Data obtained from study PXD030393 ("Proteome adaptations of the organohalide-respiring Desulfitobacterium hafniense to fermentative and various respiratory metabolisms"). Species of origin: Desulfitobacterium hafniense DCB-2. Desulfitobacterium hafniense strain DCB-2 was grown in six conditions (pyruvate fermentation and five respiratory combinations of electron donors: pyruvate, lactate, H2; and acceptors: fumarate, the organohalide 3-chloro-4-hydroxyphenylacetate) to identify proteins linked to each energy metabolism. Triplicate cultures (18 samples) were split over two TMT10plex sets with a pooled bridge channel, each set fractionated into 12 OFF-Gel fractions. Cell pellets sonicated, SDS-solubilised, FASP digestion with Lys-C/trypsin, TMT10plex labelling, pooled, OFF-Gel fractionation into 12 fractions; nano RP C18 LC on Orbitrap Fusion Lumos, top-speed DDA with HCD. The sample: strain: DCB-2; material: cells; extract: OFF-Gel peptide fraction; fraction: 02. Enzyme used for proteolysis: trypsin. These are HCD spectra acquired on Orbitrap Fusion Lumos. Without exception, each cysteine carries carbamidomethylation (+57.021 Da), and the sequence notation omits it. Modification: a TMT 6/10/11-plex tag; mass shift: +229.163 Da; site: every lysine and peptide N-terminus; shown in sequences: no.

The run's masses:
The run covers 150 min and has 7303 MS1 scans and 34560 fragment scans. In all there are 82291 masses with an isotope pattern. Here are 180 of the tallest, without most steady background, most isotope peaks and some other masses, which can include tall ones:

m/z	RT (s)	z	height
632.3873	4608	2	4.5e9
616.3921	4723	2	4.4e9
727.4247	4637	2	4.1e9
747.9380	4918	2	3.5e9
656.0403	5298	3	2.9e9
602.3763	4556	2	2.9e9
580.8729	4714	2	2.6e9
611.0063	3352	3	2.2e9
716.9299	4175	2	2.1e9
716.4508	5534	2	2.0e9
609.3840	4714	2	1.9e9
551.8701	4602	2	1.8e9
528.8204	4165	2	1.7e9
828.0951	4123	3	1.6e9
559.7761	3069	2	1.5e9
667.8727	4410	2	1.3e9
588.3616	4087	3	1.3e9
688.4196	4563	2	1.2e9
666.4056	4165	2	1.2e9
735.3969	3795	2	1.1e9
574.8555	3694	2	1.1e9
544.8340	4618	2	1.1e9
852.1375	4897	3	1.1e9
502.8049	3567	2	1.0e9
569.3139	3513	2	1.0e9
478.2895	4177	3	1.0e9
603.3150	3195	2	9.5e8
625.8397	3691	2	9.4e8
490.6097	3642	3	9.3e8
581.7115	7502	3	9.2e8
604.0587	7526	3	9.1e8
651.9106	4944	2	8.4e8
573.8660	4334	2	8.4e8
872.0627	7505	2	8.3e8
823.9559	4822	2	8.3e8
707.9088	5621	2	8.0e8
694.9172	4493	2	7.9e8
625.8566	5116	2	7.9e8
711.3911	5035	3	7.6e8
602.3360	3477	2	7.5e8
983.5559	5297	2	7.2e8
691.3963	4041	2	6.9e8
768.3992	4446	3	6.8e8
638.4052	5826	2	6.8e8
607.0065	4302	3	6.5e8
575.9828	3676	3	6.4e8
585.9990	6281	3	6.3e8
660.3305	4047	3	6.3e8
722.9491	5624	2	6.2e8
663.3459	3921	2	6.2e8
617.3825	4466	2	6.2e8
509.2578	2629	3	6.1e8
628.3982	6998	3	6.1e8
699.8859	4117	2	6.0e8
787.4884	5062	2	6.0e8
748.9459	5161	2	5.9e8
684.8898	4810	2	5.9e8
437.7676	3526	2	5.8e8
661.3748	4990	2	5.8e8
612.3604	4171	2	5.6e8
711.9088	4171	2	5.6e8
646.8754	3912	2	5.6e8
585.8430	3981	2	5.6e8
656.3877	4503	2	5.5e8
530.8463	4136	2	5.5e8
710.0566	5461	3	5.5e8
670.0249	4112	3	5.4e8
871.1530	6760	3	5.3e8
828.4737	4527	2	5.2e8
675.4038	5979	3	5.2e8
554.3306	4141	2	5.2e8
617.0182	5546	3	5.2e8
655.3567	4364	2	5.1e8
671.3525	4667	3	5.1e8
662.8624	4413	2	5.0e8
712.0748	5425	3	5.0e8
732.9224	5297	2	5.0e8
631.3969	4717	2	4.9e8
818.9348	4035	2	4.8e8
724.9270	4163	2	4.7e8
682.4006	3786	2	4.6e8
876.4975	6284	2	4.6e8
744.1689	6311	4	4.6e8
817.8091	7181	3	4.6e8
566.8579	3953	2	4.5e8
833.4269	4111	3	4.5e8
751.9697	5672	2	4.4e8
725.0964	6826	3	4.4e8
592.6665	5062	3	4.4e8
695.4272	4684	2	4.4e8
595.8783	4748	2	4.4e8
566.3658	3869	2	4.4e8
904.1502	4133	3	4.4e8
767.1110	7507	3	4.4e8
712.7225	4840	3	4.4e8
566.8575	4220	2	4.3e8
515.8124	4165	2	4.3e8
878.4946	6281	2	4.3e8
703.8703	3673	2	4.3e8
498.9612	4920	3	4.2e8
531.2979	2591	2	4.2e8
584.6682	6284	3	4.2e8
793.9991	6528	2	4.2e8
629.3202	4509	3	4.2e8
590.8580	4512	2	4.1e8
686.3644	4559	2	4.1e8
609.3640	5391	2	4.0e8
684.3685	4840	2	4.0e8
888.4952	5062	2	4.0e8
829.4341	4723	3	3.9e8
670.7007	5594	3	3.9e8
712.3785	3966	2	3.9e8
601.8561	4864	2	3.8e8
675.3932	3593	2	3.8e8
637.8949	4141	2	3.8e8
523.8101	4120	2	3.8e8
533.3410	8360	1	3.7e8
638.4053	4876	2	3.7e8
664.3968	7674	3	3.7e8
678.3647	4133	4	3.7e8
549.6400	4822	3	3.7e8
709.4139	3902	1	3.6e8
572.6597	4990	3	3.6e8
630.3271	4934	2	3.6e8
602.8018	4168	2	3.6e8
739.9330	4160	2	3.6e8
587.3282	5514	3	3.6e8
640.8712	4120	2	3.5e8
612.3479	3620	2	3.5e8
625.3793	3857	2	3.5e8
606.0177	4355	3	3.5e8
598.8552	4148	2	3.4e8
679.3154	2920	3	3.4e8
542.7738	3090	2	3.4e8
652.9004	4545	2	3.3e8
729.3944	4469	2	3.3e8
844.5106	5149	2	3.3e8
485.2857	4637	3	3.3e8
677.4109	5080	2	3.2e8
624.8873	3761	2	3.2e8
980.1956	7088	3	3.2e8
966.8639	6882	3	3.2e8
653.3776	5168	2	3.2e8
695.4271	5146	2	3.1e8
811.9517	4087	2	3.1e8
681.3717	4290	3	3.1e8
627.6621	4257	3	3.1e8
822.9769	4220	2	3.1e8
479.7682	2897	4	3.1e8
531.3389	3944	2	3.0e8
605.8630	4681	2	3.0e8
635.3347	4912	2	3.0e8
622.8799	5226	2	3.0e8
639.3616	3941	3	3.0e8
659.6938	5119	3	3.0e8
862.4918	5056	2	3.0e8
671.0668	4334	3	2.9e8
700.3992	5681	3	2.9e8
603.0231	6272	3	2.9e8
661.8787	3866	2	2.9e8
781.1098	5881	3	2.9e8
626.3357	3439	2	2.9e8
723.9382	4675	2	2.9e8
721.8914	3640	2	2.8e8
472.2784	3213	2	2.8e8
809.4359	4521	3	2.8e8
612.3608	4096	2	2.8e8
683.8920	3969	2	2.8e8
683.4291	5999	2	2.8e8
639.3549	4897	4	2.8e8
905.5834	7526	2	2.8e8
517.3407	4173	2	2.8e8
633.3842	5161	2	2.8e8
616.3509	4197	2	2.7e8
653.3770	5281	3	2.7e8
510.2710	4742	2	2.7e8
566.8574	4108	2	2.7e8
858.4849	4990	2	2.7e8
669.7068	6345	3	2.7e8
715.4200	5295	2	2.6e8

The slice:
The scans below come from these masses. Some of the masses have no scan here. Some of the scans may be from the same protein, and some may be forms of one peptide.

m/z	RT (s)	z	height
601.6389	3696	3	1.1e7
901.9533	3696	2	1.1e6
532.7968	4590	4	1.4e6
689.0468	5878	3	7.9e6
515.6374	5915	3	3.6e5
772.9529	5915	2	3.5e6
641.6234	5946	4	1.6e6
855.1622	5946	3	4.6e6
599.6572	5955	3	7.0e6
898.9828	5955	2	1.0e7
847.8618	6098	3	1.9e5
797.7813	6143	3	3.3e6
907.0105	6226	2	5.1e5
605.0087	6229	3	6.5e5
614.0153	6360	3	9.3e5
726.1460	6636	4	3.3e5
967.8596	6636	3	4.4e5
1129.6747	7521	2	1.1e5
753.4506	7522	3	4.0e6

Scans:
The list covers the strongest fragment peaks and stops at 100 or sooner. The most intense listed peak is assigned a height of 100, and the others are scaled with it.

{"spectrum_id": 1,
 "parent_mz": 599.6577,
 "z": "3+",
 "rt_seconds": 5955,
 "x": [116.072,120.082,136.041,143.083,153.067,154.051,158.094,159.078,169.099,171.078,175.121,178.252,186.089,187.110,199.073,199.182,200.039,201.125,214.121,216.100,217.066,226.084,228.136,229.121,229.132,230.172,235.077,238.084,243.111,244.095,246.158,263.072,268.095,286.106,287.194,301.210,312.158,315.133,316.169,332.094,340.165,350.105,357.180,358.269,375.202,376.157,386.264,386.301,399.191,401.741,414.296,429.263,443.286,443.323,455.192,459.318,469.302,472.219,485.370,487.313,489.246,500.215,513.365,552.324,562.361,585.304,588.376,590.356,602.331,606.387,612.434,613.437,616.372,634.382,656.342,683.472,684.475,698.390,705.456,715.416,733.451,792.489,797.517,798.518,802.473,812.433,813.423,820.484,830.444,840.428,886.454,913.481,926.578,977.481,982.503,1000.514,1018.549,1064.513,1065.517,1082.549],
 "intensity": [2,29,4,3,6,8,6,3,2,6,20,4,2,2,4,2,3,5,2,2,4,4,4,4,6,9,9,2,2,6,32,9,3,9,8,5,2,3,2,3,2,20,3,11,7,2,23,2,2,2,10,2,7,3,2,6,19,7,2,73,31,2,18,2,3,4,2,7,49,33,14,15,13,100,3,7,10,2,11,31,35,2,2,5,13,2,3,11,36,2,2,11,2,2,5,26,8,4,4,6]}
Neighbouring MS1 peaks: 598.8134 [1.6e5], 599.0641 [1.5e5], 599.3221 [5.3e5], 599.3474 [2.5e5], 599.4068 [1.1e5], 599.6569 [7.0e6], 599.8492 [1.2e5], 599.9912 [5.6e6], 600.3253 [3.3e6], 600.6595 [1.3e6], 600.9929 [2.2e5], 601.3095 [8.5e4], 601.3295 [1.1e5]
Putative peptide: GVTFVSM[+15.9949]DLLNEAR (99%)
From: NAD-dependent epimerase/dehydratase (Dhaf_4463, B8FVR4)
Assignments:
m/z 634.38: b4
m/z 487.31: b3
m/z 602.33: y5
m/z 830.44: y7
m/z 733.45: b5
m/z 606.39: a4
m/z 246.16: y2
m/z 489.25: y4
m/z 715.42: y6
m/z 120.08: immonium F
m/z 1000.51: y9-CH4SO
m/z 386.26: b2
m/z 175.12: y1
m/z 350.11: internal-SM[+15.9949]D
m/z 469.30: b3-H2O
m/z 802.47: b6-H2O
m/z 616.37: b4-H2O
m/z 820.48: b6
m/z 705.46: a5
m/z 913.48: y8-CH4SO
m/z 358.27: a2
m/z 230.17: whole tag
m/z 235.08: internal-SM[+15.9949]
m/z 263.07: internal-M[+15.9949]D
m/z 287.19: b1
m/z 1018.55: b8-CH4SO
m/z 472.22: y4-NH3
m/z 375.20: y3
m/z 459.32: a3
m/z 158.09: y1-NH3
m/z 1082.55: b8
m/z 244.10: internal-NE
m/z 229.13: y2-NH3
m/z 201.13: internal-VT
m/z 226.08: internal-NE-H2O
m/z 1065.52: y9 M+1
m/z 217.07: internal-SM[+15.9949]-H2O
m/z 1064.51: y9
m/z 585.30: y5-NH3
m/z 228.14: internal-LN
m/z 229.12: internal-DL
m/z 332.09: internal-SM[+15.9949]D-H2O
m/z 357.18: internal-LNE
m/z 315.13: internal-NEA
m/z 813.42: y7-NH3
m/z 187.11: internal-VS
m/z 376.16: internal-M[+15.9949]DL
m/z 169.10: internal-VS-H2O
m/z 216.10: internal-NE-CO
m/z 977.48: y8
m/z 698.39: y6-NH3
m/z 812.43: y7-H2O
m/z 792.49: a6

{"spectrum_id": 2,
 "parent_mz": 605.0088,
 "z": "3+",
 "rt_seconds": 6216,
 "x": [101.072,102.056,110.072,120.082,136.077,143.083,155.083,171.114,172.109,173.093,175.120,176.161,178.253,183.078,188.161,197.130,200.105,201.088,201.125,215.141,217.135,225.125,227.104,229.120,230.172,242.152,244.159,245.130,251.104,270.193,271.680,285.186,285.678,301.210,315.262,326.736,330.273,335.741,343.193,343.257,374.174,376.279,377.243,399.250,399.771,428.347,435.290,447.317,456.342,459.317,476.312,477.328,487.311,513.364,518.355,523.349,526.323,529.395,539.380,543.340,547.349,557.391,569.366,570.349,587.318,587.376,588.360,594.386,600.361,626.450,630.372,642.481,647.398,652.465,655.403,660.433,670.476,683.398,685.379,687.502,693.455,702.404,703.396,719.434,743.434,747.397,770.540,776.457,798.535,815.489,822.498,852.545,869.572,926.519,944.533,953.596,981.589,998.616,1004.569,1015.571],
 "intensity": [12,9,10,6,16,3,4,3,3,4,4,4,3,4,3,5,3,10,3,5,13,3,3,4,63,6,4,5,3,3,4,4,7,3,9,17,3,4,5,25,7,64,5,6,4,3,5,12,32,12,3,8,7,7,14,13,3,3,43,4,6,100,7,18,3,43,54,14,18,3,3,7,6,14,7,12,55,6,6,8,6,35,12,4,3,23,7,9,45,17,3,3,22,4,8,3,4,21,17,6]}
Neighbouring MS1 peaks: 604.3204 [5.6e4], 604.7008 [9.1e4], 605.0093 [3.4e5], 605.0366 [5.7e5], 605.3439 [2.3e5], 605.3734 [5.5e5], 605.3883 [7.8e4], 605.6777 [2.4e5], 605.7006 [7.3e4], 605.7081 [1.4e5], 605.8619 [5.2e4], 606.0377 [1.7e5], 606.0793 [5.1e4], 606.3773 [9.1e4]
Putative peptide: ALEGM[+15.9949]PFEVAFK (90%)
From: DUF4911 domain-containing protein (Dhaf_3557, B8FQB4)
Assignments:
m/z 376.28: y1
m/z 230.17: whole tag
m/z 747.40: b5
m/z 600.36: b4
m/z 594.39: y3
m/z 523.35: y2
m/z 102.06: immonium E
m/z 120.08: immonium F
m/z 693.46: y4
m/z 683.40: b5-CH4SO
m/z 543.34: b3
m/z 822.50: y5
m/z 301.21: b1

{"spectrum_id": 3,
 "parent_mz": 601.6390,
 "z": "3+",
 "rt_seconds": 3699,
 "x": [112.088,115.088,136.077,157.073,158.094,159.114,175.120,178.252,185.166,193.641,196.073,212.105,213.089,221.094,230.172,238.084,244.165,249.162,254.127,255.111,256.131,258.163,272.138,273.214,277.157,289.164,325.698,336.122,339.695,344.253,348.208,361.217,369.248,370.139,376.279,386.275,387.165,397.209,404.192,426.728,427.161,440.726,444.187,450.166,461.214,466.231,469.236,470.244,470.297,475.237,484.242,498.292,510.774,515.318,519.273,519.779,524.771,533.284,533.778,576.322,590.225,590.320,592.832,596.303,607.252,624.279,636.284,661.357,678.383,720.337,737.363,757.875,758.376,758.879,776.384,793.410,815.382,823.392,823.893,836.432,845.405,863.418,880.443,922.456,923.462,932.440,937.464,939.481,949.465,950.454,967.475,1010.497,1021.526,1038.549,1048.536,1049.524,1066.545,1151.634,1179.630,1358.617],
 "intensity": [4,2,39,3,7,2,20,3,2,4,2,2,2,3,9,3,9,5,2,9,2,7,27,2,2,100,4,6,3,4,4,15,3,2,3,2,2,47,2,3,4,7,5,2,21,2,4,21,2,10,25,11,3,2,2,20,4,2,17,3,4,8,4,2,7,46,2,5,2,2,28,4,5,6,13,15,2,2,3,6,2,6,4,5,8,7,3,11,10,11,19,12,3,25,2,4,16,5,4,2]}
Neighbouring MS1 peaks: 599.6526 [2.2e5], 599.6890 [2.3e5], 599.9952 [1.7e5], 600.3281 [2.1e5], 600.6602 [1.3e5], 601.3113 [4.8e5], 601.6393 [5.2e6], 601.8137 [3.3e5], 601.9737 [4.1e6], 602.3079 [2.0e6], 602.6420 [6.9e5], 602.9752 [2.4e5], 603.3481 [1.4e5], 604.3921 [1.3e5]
Putative peptide: REYDSSVIYGDNR (99%)
From: NAD-dependent epimerase/dehydratase (Dhaf_4463, B8FVR4)
Assignments:
m/z 289.16: y2
m/z 397.21: b4^2
m/z 624.28: y5
m/z 136.08: immonium Y
m/z 737.36: y6
m/z 272.14: y2-NH3
m/z 1038.55: a7
m/z 484.24: b6^2
m/z 461.21: y4
m/z 175.12: y1
m/z 967.48: b6
m/z 533.78: b7^2
m/z 1066.55: b7
m/z 793.41: b4
m/z 776.38: b4-NH3
m/z 1010.50: y9
m/z 939.48: a6
m/z 950.45: b6-NH3
m/z 498.29: b2-NH3
m/z 475.24: b6-H2O^2
m/z 949.47: b6-H2O
m/z 230.17: whole tag
m/z 590.32: b8^2
m/z 923.46: y8
m/z 440.73: b5^2
m/z 258.16: b2^2
m/z 607.25: y5-NH3
m/z 158.09: y1-NH3
m/z 836.43: y7
m/z 863.42: b5-NH3
m/z 758.88: b11^2 M+2
m/z 336.12: internal-YGD
m/z 444.19: y4-NH3
m/z 661.36: b3-NH3
m/z 1151.63: a8
m/z 249.16: internal-IY-CO
m/z 758.38: b11^2 M+1
m/z 1049.52: b7-NH3
m/z 880.44: b5
m/z 193.64: b1^2
m/z 112.09: immonium R-NH3
m/z 524.77: b7-H2O^2
m/z 1179.63: b8
m/z 757.88: b11^2
m/z 339.70: b3^2
m/z 221.09: internal-YG
m/z 404.19: y3
m/z 387.17: y3-NH3
m/z 386.28: b1
m/z 277.16: internal-IY
m/z 636.28: y11-NH3^2
m/z 720.34: y6-NH3
m/z 678.38: b3
m/z 450.17: internal-YGDN
m/z 1048.54: b7-H2O
m/z 515.32: b2

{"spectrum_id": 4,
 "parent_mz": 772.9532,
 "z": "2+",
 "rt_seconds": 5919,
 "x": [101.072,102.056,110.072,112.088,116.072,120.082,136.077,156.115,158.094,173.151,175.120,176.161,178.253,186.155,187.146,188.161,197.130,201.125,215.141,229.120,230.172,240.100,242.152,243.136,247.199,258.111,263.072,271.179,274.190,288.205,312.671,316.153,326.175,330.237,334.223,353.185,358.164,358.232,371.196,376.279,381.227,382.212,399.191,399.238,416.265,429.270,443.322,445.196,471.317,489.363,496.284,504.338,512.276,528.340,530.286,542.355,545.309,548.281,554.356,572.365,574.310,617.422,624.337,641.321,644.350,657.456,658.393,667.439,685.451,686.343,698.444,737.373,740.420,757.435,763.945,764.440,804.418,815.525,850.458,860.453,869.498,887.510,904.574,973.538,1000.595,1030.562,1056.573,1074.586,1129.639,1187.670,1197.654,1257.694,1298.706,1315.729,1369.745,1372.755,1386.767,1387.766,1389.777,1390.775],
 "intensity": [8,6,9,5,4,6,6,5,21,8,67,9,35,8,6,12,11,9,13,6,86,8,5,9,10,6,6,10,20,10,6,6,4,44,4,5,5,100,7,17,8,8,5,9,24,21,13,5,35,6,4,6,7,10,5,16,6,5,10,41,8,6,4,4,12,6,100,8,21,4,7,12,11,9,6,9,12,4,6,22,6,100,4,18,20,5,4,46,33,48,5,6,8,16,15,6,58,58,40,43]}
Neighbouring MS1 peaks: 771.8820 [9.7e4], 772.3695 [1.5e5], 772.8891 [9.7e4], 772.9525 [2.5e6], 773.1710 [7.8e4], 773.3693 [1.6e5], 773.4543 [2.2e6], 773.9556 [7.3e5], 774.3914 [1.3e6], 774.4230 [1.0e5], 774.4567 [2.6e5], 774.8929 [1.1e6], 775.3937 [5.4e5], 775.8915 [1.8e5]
Putative peptide: QITISDLEQLR (99%)
From: Transcriptional regulator, Crp/Fnr family (Dhaf_2762, B8FWH5)
Assignments:
m/z 887.51: b6
m/z 358.23: b1
m/z 658.39: y5
m/z 230.17: whole tag
m/z 175.12: y1
m/z 1187.67: y10
m/z 1074.59: y9
m/z 330.24: a1
m/z 572.37: b3
m/z 471.32: b2
m/z 1129.64: b8
m/z 416.27: y3
m/z 860.45: y7
m/z 685.45: b4
m/z 158.09: y1-NH3
m/z 1000.60: b7
m/z 973.54: y8
m/z 215.14: internal-IT
m/z 443.32: a2
m/z 197.13: internal-IT-H2O
m/z 288.21: y2
m/z 554.36: b3-H2O
m/z 271.18: y2-NH3
m/z 399.24: y3-NH3
m/z 764.44: precursor-NH3^2
m/z 201.13: internal-IS
m/z 243.14: internal-LE
m/z 240.10: internal-EQ-H2O
m/z 667.44: b4-H2O
m/z 101.07: immonium Q
m/z 371.20: internal-LEQ
m/z 657.46: a4
m/z 316.15: internal-ISD
m/z 545.31: y4
m/z 258.11: internal-EQ
m/z 763.95: precursor-H2O^2
m/z 869.50: b6-H2O
m/z 102.06: immonium E
m/z 1257.69: b9
m/z 187.15: internal-IT-CO
m/z 229.12: internal-DL
m/z 358.16: internal-DLE
m/z 112.09: immonium R-NH3
m/z 353.19: internal-LEQ-H2O
m/z 445.20: internal-SDLE
m/z 242.15: internal-QL
m/z 1056.57: y9-H2O

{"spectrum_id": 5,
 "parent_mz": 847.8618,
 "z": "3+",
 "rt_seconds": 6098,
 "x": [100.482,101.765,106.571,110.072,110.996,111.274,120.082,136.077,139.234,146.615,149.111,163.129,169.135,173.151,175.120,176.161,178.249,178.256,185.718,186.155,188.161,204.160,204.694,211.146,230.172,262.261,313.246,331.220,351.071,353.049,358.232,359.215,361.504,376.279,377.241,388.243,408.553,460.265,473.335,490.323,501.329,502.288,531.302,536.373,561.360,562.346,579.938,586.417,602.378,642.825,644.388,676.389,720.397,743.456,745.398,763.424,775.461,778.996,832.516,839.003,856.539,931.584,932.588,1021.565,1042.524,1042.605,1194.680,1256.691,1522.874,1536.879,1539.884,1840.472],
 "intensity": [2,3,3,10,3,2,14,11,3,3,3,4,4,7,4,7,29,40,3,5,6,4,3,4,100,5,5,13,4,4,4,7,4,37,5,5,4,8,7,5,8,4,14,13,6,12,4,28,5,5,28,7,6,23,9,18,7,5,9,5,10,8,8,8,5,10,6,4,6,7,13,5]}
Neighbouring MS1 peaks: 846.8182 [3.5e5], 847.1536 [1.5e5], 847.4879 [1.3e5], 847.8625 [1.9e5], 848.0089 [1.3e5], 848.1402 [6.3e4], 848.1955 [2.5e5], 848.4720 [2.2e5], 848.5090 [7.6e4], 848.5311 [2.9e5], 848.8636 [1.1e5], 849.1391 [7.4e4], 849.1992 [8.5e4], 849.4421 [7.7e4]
Putative peptide: ETALVLEGVTIDQKPLK (99%)
From: Filamentation induced by cAMP protein Fic (Dhaf_0086, B8FY50)
Assignments:
m/z 230.17: whole tag
m/z 376.28: y1
m/z 586.42: y3
m/z 644.39: b4
m/z 743.46: b5
m/z 531.30: b3
m/z 536.37: y5^2
m/z 331.22: a1
m/z 856.54: b6
m/z 1042.61: b8
m/z 460.27: b2
m/z 359.22: b1
m/z 779.00: y10^2

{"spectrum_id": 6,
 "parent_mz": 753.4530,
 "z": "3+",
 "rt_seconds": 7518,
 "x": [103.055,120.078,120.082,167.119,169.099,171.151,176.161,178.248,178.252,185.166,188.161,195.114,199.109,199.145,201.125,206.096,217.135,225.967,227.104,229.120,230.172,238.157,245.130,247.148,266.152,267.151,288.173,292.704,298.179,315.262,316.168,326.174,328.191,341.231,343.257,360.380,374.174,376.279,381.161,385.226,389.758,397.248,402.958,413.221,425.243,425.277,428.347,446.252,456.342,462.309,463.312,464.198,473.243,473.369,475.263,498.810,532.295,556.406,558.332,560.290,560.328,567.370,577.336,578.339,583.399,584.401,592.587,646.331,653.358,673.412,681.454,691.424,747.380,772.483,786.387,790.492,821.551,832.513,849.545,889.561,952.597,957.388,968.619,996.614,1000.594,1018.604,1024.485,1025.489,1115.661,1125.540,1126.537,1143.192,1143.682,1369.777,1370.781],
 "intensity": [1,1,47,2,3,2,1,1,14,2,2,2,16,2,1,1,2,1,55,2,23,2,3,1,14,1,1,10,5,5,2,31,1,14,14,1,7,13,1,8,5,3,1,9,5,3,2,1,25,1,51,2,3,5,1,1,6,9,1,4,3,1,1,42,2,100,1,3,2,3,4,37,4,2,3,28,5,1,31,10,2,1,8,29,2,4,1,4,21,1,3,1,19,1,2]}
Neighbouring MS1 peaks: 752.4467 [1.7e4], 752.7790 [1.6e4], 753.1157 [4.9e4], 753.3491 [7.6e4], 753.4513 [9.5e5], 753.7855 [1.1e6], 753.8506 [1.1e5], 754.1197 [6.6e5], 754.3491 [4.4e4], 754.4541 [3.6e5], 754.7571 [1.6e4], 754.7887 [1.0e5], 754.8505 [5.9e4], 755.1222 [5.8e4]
Putative peptide: ILQPPAFFPEVVLDSK (99%)
From: Transcriptional regulator, Crp/Fnr family (Dhaf_2762, B8FWH5)
Assignments:
m/z 584.40: b3
m/z 227.10: internal-PE
m/z 463.31: y2
m/z 120.08: immonium F
m/z 578.34: y3
m/z 691.42: y4
m/z 849.55: b6
m/z 326.17: internal-PEV
m/z 996.61: b7
m/z 790.49: y5
m/z 456.34: b2
m/z 230.17: whole tag
m/z 1115.66: y8
m/z 1143.68: b8
m/z 199.11: internal-PE-CO
m/z 343.26: b1
m/z 266.15: internal-PPA
m/z 376.28: y1
m/z 889.56: y6
m/z 413.22: internal-PPAF
m/z 556.41: a3
m/z 968.62: a7
m/z 374.17: internal-FPE
m/z 425.24: internal-PEVV
m/z 315.26: a1
m/z 821.55: a6
m/z 560.29: internal-PPAFF
m/z 681.45: b4
m/z 1018.60: y7
m/z 560.33: y3-H2O
m/z 245.13: internal-FP
m/z 673.41: y4-H2O
m/z 169.10: internal-PA
m/z 473.24: internal-FPEV
m/z 428.35: a2
m/z 217.14: internal-FP-CO
m/z 195.11: internal-PP
m/z 1000.59: y7-H2O
m/z 1370.78: b10 M+1
m/z 171.15: internal-VV-CO
m/z 316.17: internal-PAF
m/z 653.36: internal-PEVVLD
m/z 199.15: internal-VV
m/z 229.12: internal-EV
m/z 772.48: y5-H2O
m/z 167.12: internal-PP-CO
m/z 1369.78: b10
m/z 201.13: internal-EV-CO
m/z 558.33: y8^2
m/z 832.51: b6-NH3
m/z 567.37: b3-NH3
m/z 328.19: internal-EVV

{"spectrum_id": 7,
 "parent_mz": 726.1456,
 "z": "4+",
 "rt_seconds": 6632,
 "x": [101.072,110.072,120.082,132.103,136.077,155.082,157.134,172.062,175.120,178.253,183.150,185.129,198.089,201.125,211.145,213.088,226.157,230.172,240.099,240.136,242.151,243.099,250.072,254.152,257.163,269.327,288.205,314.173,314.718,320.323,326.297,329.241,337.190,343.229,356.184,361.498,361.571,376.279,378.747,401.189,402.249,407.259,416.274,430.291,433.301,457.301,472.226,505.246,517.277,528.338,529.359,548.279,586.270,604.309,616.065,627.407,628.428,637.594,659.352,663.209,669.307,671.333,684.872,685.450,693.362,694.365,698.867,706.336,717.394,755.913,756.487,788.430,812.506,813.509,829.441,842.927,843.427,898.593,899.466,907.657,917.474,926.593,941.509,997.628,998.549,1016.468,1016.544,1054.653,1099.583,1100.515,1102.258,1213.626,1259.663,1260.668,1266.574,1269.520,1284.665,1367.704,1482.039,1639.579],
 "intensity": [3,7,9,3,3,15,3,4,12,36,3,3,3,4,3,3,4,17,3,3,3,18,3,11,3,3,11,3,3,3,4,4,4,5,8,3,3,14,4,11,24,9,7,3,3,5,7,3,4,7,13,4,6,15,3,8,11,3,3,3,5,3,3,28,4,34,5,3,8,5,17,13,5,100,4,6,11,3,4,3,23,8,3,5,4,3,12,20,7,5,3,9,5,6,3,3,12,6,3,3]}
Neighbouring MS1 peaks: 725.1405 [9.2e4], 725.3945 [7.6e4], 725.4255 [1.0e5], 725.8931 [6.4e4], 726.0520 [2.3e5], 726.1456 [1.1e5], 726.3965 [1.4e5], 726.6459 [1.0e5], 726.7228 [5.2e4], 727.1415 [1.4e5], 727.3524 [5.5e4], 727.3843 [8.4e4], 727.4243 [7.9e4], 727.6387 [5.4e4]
Putative peptide: VSIVGAGIAGVPGVM[+15.9949]ANM[+15.9949]VEALSDAGVR (98%)
From: Aspartokinase (Dhaf_3659, B8FQY9)
Assignments:
m/z 813.51: b7
m/z 685.45: b5
m/z 402.25: y4
m/z 917.47: y9
m/z 1054.65: b10
m/z 756.49: b6
m/z 230.17: whole tag
m/z 155.08: internal-PG
m/z 604.31: y6
m/z 529.36: b3
m/z 788.43: y8
m/z 1016.54: y10
m/z 1284.67: y13-CH4SO
m/z 175.12: y1
m/z 254.15: internal-GVP
m/z 628.43: b4
m/z 401.19: internal-PGVM[+15.9949]
m/z 1213.63: y12-CH4SO
m/z 717.39: y7
m/z 926.59: b8
m/z 472.23: internal-PGVM[+15.9949]A
m/z 416.27: b2
m/z 1099.58: y11-CH4SO
m/z 586.27: internal-PGVM[+15.9949]AN
m/z 997.63: b9
m/z 517.28: y5
m/z 201.13: internal-SI
m/z 329.24: b1
m/z 899.47: y9-H2O
m/z 314.17: internal-EAL
m/z 157.13: internal-IA-CO
m/z 185.13: internal-IA
m/z 257.16: y2-NH3
m/z 242.15: internal-AGI
m/z 898.59: a8

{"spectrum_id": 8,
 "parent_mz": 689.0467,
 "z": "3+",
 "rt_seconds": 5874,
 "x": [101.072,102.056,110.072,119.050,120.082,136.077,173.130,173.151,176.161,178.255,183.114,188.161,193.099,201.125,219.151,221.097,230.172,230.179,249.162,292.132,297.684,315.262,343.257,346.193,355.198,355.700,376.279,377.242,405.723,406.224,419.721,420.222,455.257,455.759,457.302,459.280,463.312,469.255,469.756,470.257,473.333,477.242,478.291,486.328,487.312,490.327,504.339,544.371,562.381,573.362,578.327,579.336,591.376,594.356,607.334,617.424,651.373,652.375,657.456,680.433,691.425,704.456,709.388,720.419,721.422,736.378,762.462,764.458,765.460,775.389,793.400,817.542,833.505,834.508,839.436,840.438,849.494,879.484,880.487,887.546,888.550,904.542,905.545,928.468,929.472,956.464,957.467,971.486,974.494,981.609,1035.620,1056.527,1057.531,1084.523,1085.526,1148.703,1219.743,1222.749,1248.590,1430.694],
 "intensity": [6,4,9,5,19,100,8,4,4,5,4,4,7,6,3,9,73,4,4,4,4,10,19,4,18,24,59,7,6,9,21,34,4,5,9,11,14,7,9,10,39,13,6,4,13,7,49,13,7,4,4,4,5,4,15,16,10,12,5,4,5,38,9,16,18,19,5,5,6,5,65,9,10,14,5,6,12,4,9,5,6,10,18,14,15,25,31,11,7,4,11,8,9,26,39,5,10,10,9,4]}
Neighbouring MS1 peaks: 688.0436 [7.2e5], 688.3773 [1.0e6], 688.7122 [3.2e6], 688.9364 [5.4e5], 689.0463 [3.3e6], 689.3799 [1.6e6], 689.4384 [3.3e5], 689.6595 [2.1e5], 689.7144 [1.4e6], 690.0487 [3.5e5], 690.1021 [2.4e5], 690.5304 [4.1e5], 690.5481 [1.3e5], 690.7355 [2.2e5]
Putative peptide: FTEEGYQYLSIQK with an M+1 precursor (99%)
From: Prokaryotic membrane lipoprotein lipid attachment site profile (Dhaf_4875, B8G0D3)
Assignments:
m/z 136.08: immonium Y
m/z 230.17: whole tag
m/z 793.40: b5
m/z 376.28: y1
m/z 504.34: y2
m/z 1085.53: b7 M+1
m/z 704.46: y4
m/z 957.47: b6 M+1
m/z 1084.52: b7
m/z 956.46: b6
m/z 736.38: b4
m/z 120.08: immonium F
m/z 617.42: y3
m/z 607.33: b3
m/z 929.47: a6 M+1
m/z 928.47: a6
m/z 487.31: y2-NH3
m/z 817.54: y5
m/z 1057.53: a7 M+1
m/z 1056.53: a7
m/z 377.24: b1
m/z 478.29: b2
m/z 101.07: immonium Q
m/z 775.39: b5-H2O
m/z 486.33: y2-H2O
m/z 579.34: a3
m/z 102.06: immonium E

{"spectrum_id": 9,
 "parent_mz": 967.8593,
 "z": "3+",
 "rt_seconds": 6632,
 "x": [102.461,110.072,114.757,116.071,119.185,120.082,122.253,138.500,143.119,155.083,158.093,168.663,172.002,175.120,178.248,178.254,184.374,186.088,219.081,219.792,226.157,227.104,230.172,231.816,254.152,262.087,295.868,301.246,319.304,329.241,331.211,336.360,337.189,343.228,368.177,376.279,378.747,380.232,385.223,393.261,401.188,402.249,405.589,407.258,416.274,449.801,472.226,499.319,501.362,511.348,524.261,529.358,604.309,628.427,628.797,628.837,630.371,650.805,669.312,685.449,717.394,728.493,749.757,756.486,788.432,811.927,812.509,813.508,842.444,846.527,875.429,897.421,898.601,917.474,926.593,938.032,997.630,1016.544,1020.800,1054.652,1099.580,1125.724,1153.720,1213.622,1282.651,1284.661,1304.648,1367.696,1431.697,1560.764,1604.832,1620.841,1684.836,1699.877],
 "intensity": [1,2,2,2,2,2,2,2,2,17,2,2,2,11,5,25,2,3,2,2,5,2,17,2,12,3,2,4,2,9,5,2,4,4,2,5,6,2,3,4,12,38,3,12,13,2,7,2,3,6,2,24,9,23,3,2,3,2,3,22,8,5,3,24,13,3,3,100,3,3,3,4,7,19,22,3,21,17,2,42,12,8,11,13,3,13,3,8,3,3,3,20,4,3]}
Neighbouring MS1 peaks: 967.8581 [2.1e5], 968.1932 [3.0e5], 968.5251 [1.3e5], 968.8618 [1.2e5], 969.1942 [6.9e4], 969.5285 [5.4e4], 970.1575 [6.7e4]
The same neutral mass as scan 7, in a different charge state and at about the same time. The peaks in common include that scan's b10, y1, y4, y6, y7, y8, y9 and y10.
Putative peptide: VSIVGAGIAGVPGVM[+15.9949]ANM[+15.9949]VEALSDAGVR (98%)
From: Aspartokinase (Dhaf_3659, B8FQY9)
Assignments:
m/z 813.51: b7
m/z 1054.65: b10
m/z 402.25: y4
m/z 756.49: b6
m/z 529.36: b3
m/z 628.43: b4
m/z 685.45: b5
m/z 926.59: b8
m/z 997.63: b9
m/z 917.47: y9
m/z 230.17: whole tag
m/z 1016.54: y10
m/z 155.08: internal-PG
m/z 788.43: y8
m/z 1213.62: y12-CH4SO
m/z 1284.66: y13-CH4SO
m/z 416.27: b2
m/z 401.19: internal-PGVM[+15.9949]
m/z 254.15: internal-GVP
m/z 1099.58: y11-CH4SO
m/z 175.12: y1
m/z 1153.72: b11
m/z 329.24: b1
m/z 604.31: y6
m/z 717.39: y7
m/z 1125.72: a11
m/z 472.23: internal-PGVM[+15.9949]A
m/z 898.60: a8
m/z 511.35: b3-H2O
m/z 728.49: a6
m/z 331.21: y3
m/z 301.25: a1
m/z 1684.84: y17-CH4SO
m/z 501.36: a3
m/z 385.22: y4-NH3
m/z 186.09: internal-AN
m/z 262.09: internal-NM[+15.9949]
m/z 1431.70: y14-CH4SO
m/z 219.08: internal-M[+15.9949]A
m/z 158.09: y1-NH3

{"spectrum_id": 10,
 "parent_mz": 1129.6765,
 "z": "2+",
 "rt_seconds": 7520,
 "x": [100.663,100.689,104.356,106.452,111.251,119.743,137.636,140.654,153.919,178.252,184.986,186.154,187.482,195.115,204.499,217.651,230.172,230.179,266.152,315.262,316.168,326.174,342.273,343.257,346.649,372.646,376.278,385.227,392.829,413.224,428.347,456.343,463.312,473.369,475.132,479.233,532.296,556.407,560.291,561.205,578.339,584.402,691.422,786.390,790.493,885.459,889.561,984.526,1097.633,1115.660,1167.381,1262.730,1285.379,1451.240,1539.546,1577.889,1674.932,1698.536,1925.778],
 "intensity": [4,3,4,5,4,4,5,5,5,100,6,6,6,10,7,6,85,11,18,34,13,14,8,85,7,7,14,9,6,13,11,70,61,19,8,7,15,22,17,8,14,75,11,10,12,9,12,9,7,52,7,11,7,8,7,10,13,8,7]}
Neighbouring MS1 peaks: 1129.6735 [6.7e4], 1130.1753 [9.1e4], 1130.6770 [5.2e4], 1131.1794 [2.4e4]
Same neutral mass as scan 6, at another charge and at about the same time. Recurring here: scan 6's b3, y1, y2, y3, y4, y5, y6 and y8.
Putative peptide: ILQPPAFFPEVVLDSK (99%)
From: Transcriptional regulator, Crp/Fnr family (Dhaf_2762, B8FWH5)
Assignments:
m/z 230.17: whole tag
m/z 343.26: b1
m/z 584.40: b3
m/z 456.34: b2
m/z 463.31: y2
m/z 1115.66: y8
m/z 315.26: a1
m/z 556.41: a3
m/z 266.15: internal-PPA
m/z 560.29: internal-PPAFF
m/z 326.17: internal-PEV
m/z 578.34: y3
m/z 376.28: y1
m/z 413.22: internal-PPAF
m/z 316.17: internal-PAF
m/z 1674.93: y13
m/z 889.56: y6
m/z 790.49: y5
m/z 691.42: y4
m/z 1262.73: y9
m/z 428.35: a2
m/z 195.12: internal-PP
m/z 1577.89: y12

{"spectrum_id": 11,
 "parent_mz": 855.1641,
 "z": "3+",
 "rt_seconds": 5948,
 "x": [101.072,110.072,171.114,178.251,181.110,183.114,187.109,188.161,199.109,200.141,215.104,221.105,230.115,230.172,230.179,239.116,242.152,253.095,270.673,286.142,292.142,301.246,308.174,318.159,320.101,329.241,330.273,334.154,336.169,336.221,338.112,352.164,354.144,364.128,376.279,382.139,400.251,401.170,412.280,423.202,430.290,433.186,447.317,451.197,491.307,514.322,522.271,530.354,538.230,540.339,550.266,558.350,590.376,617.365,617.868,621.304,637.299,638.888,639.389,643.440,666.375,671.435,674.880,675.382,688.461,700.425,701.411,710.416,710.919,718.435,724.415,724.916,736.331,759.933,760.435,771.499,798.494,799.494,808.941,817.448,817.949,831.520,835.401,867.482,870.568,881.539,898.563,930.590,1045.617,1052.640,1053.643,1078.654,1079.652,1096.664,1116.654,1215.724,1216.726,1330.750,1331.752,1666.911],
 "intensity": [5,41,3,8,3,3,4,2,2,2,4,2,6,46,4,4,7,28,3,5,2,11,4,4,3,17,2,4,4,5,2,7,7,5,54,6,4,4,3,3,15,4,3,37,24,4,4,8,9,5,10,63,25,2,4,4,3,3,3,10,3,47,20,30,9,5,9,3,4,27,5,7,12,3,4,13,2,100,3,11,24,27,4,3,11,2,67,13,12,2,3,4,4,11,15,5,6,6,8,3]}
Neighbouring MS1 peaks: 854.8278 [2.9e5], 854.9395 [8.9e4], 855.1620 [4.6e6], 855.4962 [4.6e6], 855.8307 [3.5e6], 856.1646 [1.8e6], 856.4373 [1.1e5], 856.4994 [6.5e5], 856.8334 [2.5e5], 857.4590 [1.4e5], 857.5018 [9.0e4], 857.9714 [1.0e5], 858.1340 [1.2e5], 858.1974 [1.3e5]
Putative peptide: VTQIQVPTHDVADVLQVDK (99%)
From: Aspartokinase (Dhaf_3659, B8FQY9)
Assignments:
m/z 799.49: b5
m/z 898.56: b6
m/z 558.35: b3
m/z 376.28: y1
m/z 671.44: b4
m/z 230.17: whole tag
m/z 110.07: immonium H
m/z 451.20: internal-PTHD
m/z 675.38: b10^2 M+1
m/z 253.10: internal-HD
m/z 831.52: y5
m/z 718.44: y4
m/z 590.38: y3
m/z 491.31: y2
m/z 674.88: b10^2
m/z 329.24: b1
m/z 430.29: b2
m/z 1116.65: y8
m/z 930.59: y6
m/z 771.50: a5
m/z 1045.62: y7
m/z 1096.66: b8
m/z 817.45: b13^2
m/z 301.25: a1
m/z 870.57: a6
m/z 643.44: a4
m/z 550.27: internal-PTHDV
m/z 701.41: y4-NH3
m/z 1331.75: y10 M+1
m/z 530.35: a3
m/z 354.14: internal-THD
m/z 724.92: b11^2 M+1
m/z 242.15: internal-QI
m/z 352.16: internal-HDV
m/z 230.12: internal-TQ
m/z 1330.75: y10
m/z 1216.73: y9 M+1
m/z 101.07: immonium Q
m/z 1215.72: y9
m/z 286.14: internal-DVA
m/z 700.43: y4-H2O
m/z 540.34: b3-H2O
m/z 724.42: b11^2
m/z 621.30: internal-PTHDVA
m/z 760.44: b12^2 M+1
m/z 336.17: internal-PTH
m/z 401.17: internal-DVAD
m/z 187.11: internal-DV-CO
m/z 318.16: internal-PTH-H2O
m/z 239.12: internal-TH
m/z 1079.65: b8-H2O M+1
m/z 215.10: internal-DV
m/z 1078.65: b8-H2O
m/z 171.11: internal-VA
m/z 412.28: b2-H2O
m/z 759.93: b12^2
m/z 423.20: internal-HDVA
m/z 808.94: b13-NH3^2
m/z 199.11: internal-PT
m/z 881.54: b6-NH3
m/z 617.37: b9^2
m/z 221.11: internal-TH-H2O

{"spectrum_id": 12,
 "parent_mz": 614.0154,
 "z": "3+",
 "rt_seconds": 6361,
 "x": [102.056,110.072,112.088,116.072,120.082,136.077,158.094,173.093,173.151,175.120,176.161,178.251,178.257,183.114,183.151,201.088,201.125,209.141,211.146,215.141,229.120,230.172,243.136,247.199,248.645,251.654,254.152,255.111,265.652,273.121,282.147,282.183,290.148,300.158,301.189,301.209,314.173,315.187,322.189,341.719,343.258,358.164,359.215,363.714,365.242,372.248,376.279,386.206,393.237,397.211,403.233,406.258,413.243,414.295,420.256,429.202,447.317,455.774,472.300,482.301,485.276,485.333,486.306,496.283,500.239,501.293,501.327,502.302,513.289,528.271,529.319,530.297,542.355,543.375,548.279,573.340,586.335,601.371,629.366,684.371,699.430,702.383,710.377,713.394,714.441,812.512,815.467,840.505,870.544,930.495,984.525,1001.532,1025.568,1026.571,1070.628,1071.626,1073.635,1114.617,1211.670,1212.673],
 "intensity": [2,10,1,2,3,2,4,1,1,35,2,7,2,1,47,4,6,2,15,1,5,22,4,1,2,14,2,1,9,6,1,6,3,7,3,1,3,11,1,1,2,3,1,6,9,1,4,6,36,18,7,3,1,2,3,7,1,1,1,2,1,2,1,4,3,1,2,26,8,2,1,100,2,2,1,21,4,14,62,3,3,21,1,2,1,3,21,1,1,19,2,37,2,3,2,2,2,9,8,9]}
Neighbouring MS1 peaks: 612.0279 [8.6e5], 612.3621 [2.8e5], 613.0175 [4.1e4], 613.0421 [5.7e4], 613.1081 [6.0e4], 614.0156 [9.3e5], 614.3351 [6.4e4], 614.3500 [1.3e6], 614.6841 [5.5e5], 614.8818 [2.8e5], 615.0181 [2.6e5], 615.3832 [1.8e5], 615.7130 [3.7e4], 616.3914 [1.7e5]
Putative peptide: YHVPIADIEAVLDR (99%)
From: Prokaryotic membrane lipoprotein lipid attachment site profile (Dhaf_4875, B8G0D3)
Assignments:
m/z 530.30: b2
m/z 629.37: b3
m/z 183.15: internal-PI-CO
m/z 1001.53: y9
m/z 393.24: b1
m/z 175.12: y1
m/z 502.30: y4
m/z 230.17: whole tag
m/z 815.47: y7
m/z 702.38: y6
m/z 573.34: y5
m/z 930.50: y8
m/z 397.21: internal-PIAD
m/z 211.15: internal-PI
m/z 251.65: y4^2
m/z 601.37: a3
m/z 315.19: b3^2
m/z 110.07: immonium H
m/z 1212.67: y11 M+1
m/z 365.24: a1
m/z 1114.62: y10
m/z 265.65: b2^2
m/z 1211.67: y11
m/z 513.29: b7^2
m/z 403.23: y3
m/z 429.20: internal-ADIE
m/z 300.16: internal-IAD
m/z 201.13: internal-DI-CO
m/z 363.71: b4^2
m/z 282.18: internal-PIA
m/z 273.12: y2-NH3
m/z 386.21: y3-NH3
m/z 229.12: internal-DI
m/z 158.09: y1-NH3
m/z 201.09: internal-EA
m/z 243.14: internal-IE
m/z 290.15: y2
m/z 684.37: y6-H2O
m/z 420.26: b5^2
m/z 314.17: internal-IEA
m/z 358.16: internal-DIE
m/z 1026.57: b7 M+1
m/z 1025.57: b7
m/z 136.08: immonium Y
m/z 102.06: immonium E
m/z 215.14: internal-IE-CO
m/z 173.09: internal-EA-CO
m/z 413.24: internal-IADI
m/z 485.28: y4-NH3
m/z 455.77: b6^2
m/z 112.09: immonium R-NH3

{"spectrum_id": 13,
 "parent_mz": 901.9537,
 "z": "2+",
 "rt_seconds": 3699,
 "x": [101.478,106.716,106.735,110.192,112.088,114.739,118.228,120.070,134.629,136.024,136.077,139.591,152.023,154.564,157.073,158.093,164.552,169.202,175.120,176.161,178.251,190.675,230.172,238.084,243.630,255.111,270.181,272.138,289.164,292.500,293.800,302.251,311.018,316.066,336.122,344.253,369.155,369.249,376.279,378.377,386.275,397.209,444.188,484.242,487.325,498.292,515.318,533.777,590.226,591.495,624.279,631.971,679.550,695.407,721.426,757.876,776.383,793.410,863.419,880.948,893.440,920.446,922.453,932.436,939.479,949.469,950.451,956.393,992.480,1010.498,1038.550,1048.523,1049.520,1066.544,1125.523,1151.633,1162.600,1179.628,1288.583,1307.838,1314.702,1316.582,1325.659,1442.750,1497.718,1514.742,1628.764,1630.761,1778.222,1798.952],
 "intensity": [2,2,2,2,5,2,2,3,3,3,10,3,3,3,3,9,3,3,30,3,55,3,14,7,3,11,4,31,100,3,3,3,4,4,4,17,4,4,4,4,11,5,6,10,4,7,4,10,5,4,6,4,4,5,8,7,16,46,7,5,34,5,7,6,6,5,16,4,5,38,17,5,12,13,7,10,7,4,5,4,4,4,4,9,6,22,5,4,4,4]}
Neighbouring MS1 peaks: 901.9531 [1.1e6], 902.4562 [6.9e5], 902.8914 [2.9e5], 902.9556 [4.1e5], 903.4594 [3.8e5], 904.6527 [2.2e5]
Same neutral mass as scan 3, at another charge and at about the same time. Recurring here: scan 3's b7, b7^2, b8, b11^2, y1, y2, y5 and y9.
Putative peptide: REYDSSVIYGDNR (99%)
From: NAD-dependent epimerase/dehydratase (Dhaf_4463, B8FVR4)
Assignments:
m/z 289.16: y2
m/z 793.41: b4
m/z 1010.50: y9
m/z 893.44: precursor-NH3^2
m/z 272.14: y2-NH3
m/z 175.12: y1
m/z 1514.74: b11
m/z 1038.55: a7
m/z 950.45: b6-NH3
m/z 776.38: b4-NH3
m/z 230.17: whole tag
m/z 1066.54: b7
m/z 1049.52: b7-NH3
m/z 386.28: b1
m/z 136.08: immonium Y
m/z 1151.63: a8
m/z 484.24: b6^2
m/z 533.78: b7^2
m/z 158.09: y1-NH3
m/z 498.29: b2-NH3
m/z 757.88: b11^2
m/z 1162.60: b8-NH3
m/z 1125.52: y10
m/z 863.42: b5-NH3
m/z 624.28: y5
m/z 444.19: y4-NH3
m/z 1497.72: b11-NH3
m/z 992.48: y9-H2O
m/z 949.47: b6-H2O
m/z 112.09: immonium R-NH3
m/z 1288.58: y11
m/z 515.32: b2
m/z 1325.66: b9-NH3
m/z 1179.63: b8
m/z 336.12: internal-YGD
m/z 487.33: a2

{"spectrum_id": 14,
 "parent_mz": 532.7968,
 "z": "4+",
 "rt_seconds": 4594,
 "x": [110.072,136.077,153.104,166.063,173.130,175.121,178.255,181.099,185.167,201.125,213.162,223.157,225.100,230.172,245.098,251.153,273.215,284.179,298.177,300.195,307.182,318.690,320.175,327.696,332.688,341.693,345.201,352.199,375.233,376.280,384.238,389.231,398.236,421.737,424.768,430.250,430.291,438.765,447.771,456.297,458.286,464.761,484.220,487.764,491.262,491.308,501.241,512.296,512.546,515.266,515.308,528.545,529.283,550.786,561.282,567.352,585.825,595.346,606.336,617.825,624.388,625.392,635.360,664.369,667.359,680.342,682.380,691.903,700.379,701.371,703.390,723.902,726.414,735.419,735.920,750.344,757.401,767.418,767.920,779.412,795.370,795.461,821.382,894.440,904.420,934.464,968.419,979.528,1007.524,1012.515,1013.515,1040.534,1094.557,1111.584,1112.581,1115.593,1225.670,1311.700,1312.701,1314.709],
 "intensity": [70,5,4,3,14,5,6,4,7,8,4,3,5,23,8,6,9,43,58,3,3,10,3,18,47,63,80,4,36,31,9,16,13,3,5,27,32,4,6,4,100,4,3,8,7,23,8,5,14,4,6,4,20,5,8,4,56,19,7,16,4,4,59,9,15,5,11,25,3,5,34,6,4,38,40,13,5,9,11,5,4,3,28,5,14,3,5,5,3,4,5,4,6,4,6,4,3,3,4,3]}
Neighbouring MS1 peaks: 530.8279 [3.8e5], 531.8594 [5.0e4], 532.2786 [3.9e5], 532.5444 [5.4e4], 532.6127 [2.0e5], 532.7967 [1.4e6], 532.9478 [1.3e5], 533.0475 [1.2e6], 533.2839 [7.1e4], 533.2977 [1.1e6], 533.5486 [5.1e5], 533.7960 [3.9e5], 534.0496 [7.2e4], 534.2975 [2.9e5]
Putative peptide: DIHSLVLM[+15.9949]DRPDDK (99%)
From: Filamentation induced by cAMP protein Fic (Dhaf_0086, B8FY50)
Assignments:
m/z 458.29: b2
m/z 345.20: b1
m/z 110.07: immonium H
m/z 341.69: b4^2
m/z 635.36: y9-CH4SO^2
m/z 298.18: b3^2
m/z 585.83: y8-CH4SO^2
m/z 332.69: b4-H2O^2
m/z 735.92: y11-CH4SO^2 M+1
m/z 735.42: y11-CH4SO^2
m/z 703.39: y4
m/z 430.29: a2
m/z 376.28: y1
m/z 430.25: y5^2
m/z 691.90: y10-CH4SO^2
m/z 491.31: y2
m/z 230.17: whole tag
m/z 529.28: y7-CH4SO^2
m/z 595.35: b3
m/z 389.23: b5-H2O^2
m/z 617.83: y8^2
m/z 667.36: y9^2
m/z 173.13: internal-SL-CO
m/z 398.24: b5^2
m/z 682.38: b4
m/z 767.92: y11^2 M+1
m/z 767.42: y11^2
m/z 664.37: b4-H2O
m/z 201.13: internal-SL
m/z 487.76: y6^2
m/z 561.28: y7^2
m/z 606.34: y3
m/z 185.17: internal-LV-CO
m/z 723.90: y10^2
m/z 251.15: internal-IH
m/z 447.77: b6^2
m/z 225.10: internal-HS
m/z 352.20: y4^2
m/z 438.77: b6-H2O^2
m/z 528.55: precursor-NH3^4
m/z 567.35: a3
m/z 213.16: internal-LV
m/z 795.46: b5
m/z 223.16: internal-IH-CO
m/z 300.20: internal-SLV
m/z 421.74: y5-NH3^2
m/z 484.22: internal-DRPD

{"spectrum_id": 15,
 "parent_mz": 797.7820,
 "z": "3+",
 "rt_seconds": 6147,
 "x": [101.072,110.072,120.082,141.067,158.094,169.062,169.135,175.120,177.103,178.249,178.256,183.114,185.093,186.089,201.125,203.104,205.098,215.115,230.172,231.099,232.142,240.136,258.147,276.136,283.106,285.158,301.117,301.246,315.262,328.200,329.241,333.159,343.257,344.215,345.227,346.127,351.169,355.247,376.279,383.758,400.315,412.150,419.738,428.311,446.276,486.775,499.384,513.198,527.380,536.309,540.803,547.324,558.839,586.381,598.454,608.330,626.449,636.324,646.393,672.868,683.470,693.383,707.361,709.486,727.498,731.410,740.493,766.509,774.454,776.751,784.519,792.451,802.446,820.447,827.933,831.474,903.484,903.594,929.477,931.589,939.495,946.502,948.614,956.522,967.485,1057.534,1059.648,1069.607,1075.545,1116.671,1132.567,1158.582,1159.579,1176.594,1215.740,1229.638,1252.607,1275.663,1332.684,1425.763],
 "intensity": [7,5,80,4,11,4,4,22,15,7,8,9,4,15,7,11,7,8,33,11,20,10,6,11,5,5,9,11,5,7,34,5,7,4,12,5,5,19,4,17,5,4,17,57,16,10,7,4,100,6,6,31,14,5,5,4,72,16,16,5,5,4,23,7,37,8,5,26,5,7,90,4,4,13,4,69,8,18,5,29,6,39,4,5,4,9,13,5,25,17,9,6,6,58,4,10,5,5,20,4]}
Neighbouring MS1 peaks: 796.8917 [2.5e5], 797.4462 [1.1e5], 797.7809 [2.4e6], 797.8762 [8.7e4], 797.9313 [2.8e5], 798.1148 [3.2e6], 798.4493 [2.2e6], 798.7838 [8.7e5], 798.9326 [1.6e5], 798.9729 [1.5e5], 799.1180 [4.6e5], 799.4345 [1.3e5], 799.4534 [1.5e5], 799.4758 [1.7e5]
Putative peptide: VVVVTGFQGVTEDGQVTTLGR (99%)
From: Aspartokinase (Dhaf_3659, B8FQY9)
Assignments:
m/z 527.38: b3
m/z 784.52: b6
m/z 120.08: immonium F
m/z 626.45: b4
m/z 831.47: y8
m/z 1176.59: y11
m/z 428.31: b2
m/z 946.50: y9
m/z 727.50: b5
m/z 329.24: b1
m/z 230.17: whole tag
m/z 547.32: y5
m/z 931.59: b7
m/z 766.51: b6-H2O
m/z 1075.55: y10
m/z 175.12: y1
m/z 232.14: y2
m/z 1332.68: y13
m/z 903.59: a7
m/z 1116.67: b9
m/z 446.28: y4
m/z 646.39: y6
m/z 177.10: internal-GF-CO
m/z 186.09: internal-QG
m/z 1059.65: b8
m/z 345.23: y3
m/z 276.14: internal-FQ
m/z 203.10: internal-TT
m/z 301.25: a1
m/z 231.10: internal-TE
m/z 158.09: y1-NH3
m/z 240.14: internal-VTG-H2O
m/z 301.12: internal-DGQ
m/z 183.11: internal-VT-H2O
m/z 1057.53: y10-H2O
m/z 215.12: y2-NH3
m/z 499.38: a3
m/z 201.13: internal-VT
m/z 328.20: y3-NH3
m/z 709.49: b5-H2O
m/z 101.07: immonium Q
m/z 205.10: internal-GF
m/z 258.15: internal-VTG
m/z 1159.58: y11-H2O M+1
m/z 1158.58: y11-H2O
m/z 346.13: internal-TED
m/z 598.45: a4
m/z 1275.66: y12
m/z 400.32: a2
m/z 774.45: y7
m/z 285.16: internal-QGV
m/z 333.16: internal-GFQ
m/z 929.48: y9-NH3
m/z 1215.74: b10
m/z 185.09: internal-TT-H2O

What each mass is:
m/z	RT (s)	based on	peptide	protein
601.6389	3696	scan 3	REYDSSVIYGDNR	NAD-dependent epimerase/dehydratase (B8FVR4)
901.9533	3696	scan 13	REYDSSVIYGDNR	NAD-dependent epimerase/dehydratase (B8FVR4)
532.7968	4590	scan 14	DIHSLVLM[+15.9949]DRPDDK	Filamentation induced by cAMP protein Fic (B8FY50)
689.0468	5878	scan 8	FTEEGYQYLSIQK with an M+1 precursor	Prokaryotic membrane lipoprotein lipid attachment site profile (B8G0D3)
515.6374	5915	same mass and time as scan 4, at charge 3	QITISDLEQLR	Transcriptional regulator, Crp/Fnr family (B8FWH5)
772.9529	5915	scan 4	QITISDLEQLR	Transcriptional regulator, Crp/Fnr family (B8FWH5)
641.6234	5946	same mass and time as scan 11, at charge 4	VTQIQVPTHDVADVLQVDK	Aspartokinase (B8FQY9)
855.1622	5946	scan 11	VTQIQVPTHDVADVLQVDK	Aspartokinase (B8FQY9)
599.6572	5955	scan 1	GVTFVSM[+15.9949]DLLNEAR	NAD-dependent epimerase/dehydratase (B8FVR4)
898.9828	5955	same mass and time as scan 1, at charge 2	GVTFVSM[+15.9949]DLLNEAR	NAD-dependent epimerase/dehydratase (B8FVR4)
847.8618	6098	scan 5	ETALVLEGVTIDQKPLK	Filamentation induced by cAMP protein Fic (B8FY50)
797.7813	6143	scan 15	VVVVTGFQGVTEDGQVTTLGR	Aspartokinase (B8FQY9)
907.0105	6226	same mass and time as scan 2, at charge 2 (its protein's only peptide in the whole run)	ALEGM[+15.9949]PFEVAFK	DUF4911 domain-containing protein (B8FQB4) (rests on one peptide)
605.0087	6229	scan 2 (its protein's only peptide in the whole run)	ALEGM[+15.9949]PFEVAFK	DUF4911 domain-containing protein (B8FQB4) (rests on one peptide)
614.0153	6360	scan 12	YHVPIADIEAVLDR	Prokaryotic membrane lipoprotein lipid attachment site profile (B8G0D3)
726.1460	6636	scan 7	VSIVGAGIAGVPGVM[+15.9949]ANM[+15.9949]VEALSDAGVR	Aspartokinase (B8FQY9)
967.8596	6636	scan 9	VSIVGAGIAGVPGVM[+15.9949]ANM[+15.9949]VEALSDAGVR	Aspartokinase (B8FQY9)
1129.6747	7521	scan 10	ILQPPAFFPEVVLDSK	Transcriptional regulator, Crp/Fnr family (B8FWH5)
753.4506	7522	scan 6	ILQPPAFFPEVVLDSK	Transcriptional regulator, Crp/Fnr family (B8FWH5)

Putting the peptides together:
- Scans 1, 3 and 13: 2 peptides of NAD-dependent epimerase/dehydratase (Dhaf_4463, B8FVR4). These scans cover residues 44-57 and 261-273 of its 285 residues.
- Scans 4, 6 and 10: 2 peptides of Transcriptional regulator, Crp/Fnr family (Dhaf_2762, B8FWH5). These scans cover residues 76-91 and 214-224 of its 234 residues.
- Scans 5 and 14: 2 peptides of Filamentation induced by cAMP protein Fic (Dhaf_0086, B8FY50). These scans cover residues 115-131 and 163-176 of its 304 residues.
- Scans 7, 9, 11 and 15: 3 peptides of Aspartokinase (Dhaf_3659, B8FQY9). These scans cover residues 135-155, 273-291 and 346-373 of its 409 residues.
- Scans 8 and 12: 2 peptides of Prokaryotic membrane lipoprotein lipid attachment site profile (Dhaf_4875, B8G0D3). These scans cover residues 110-123 and 208-220 of its 222 residues.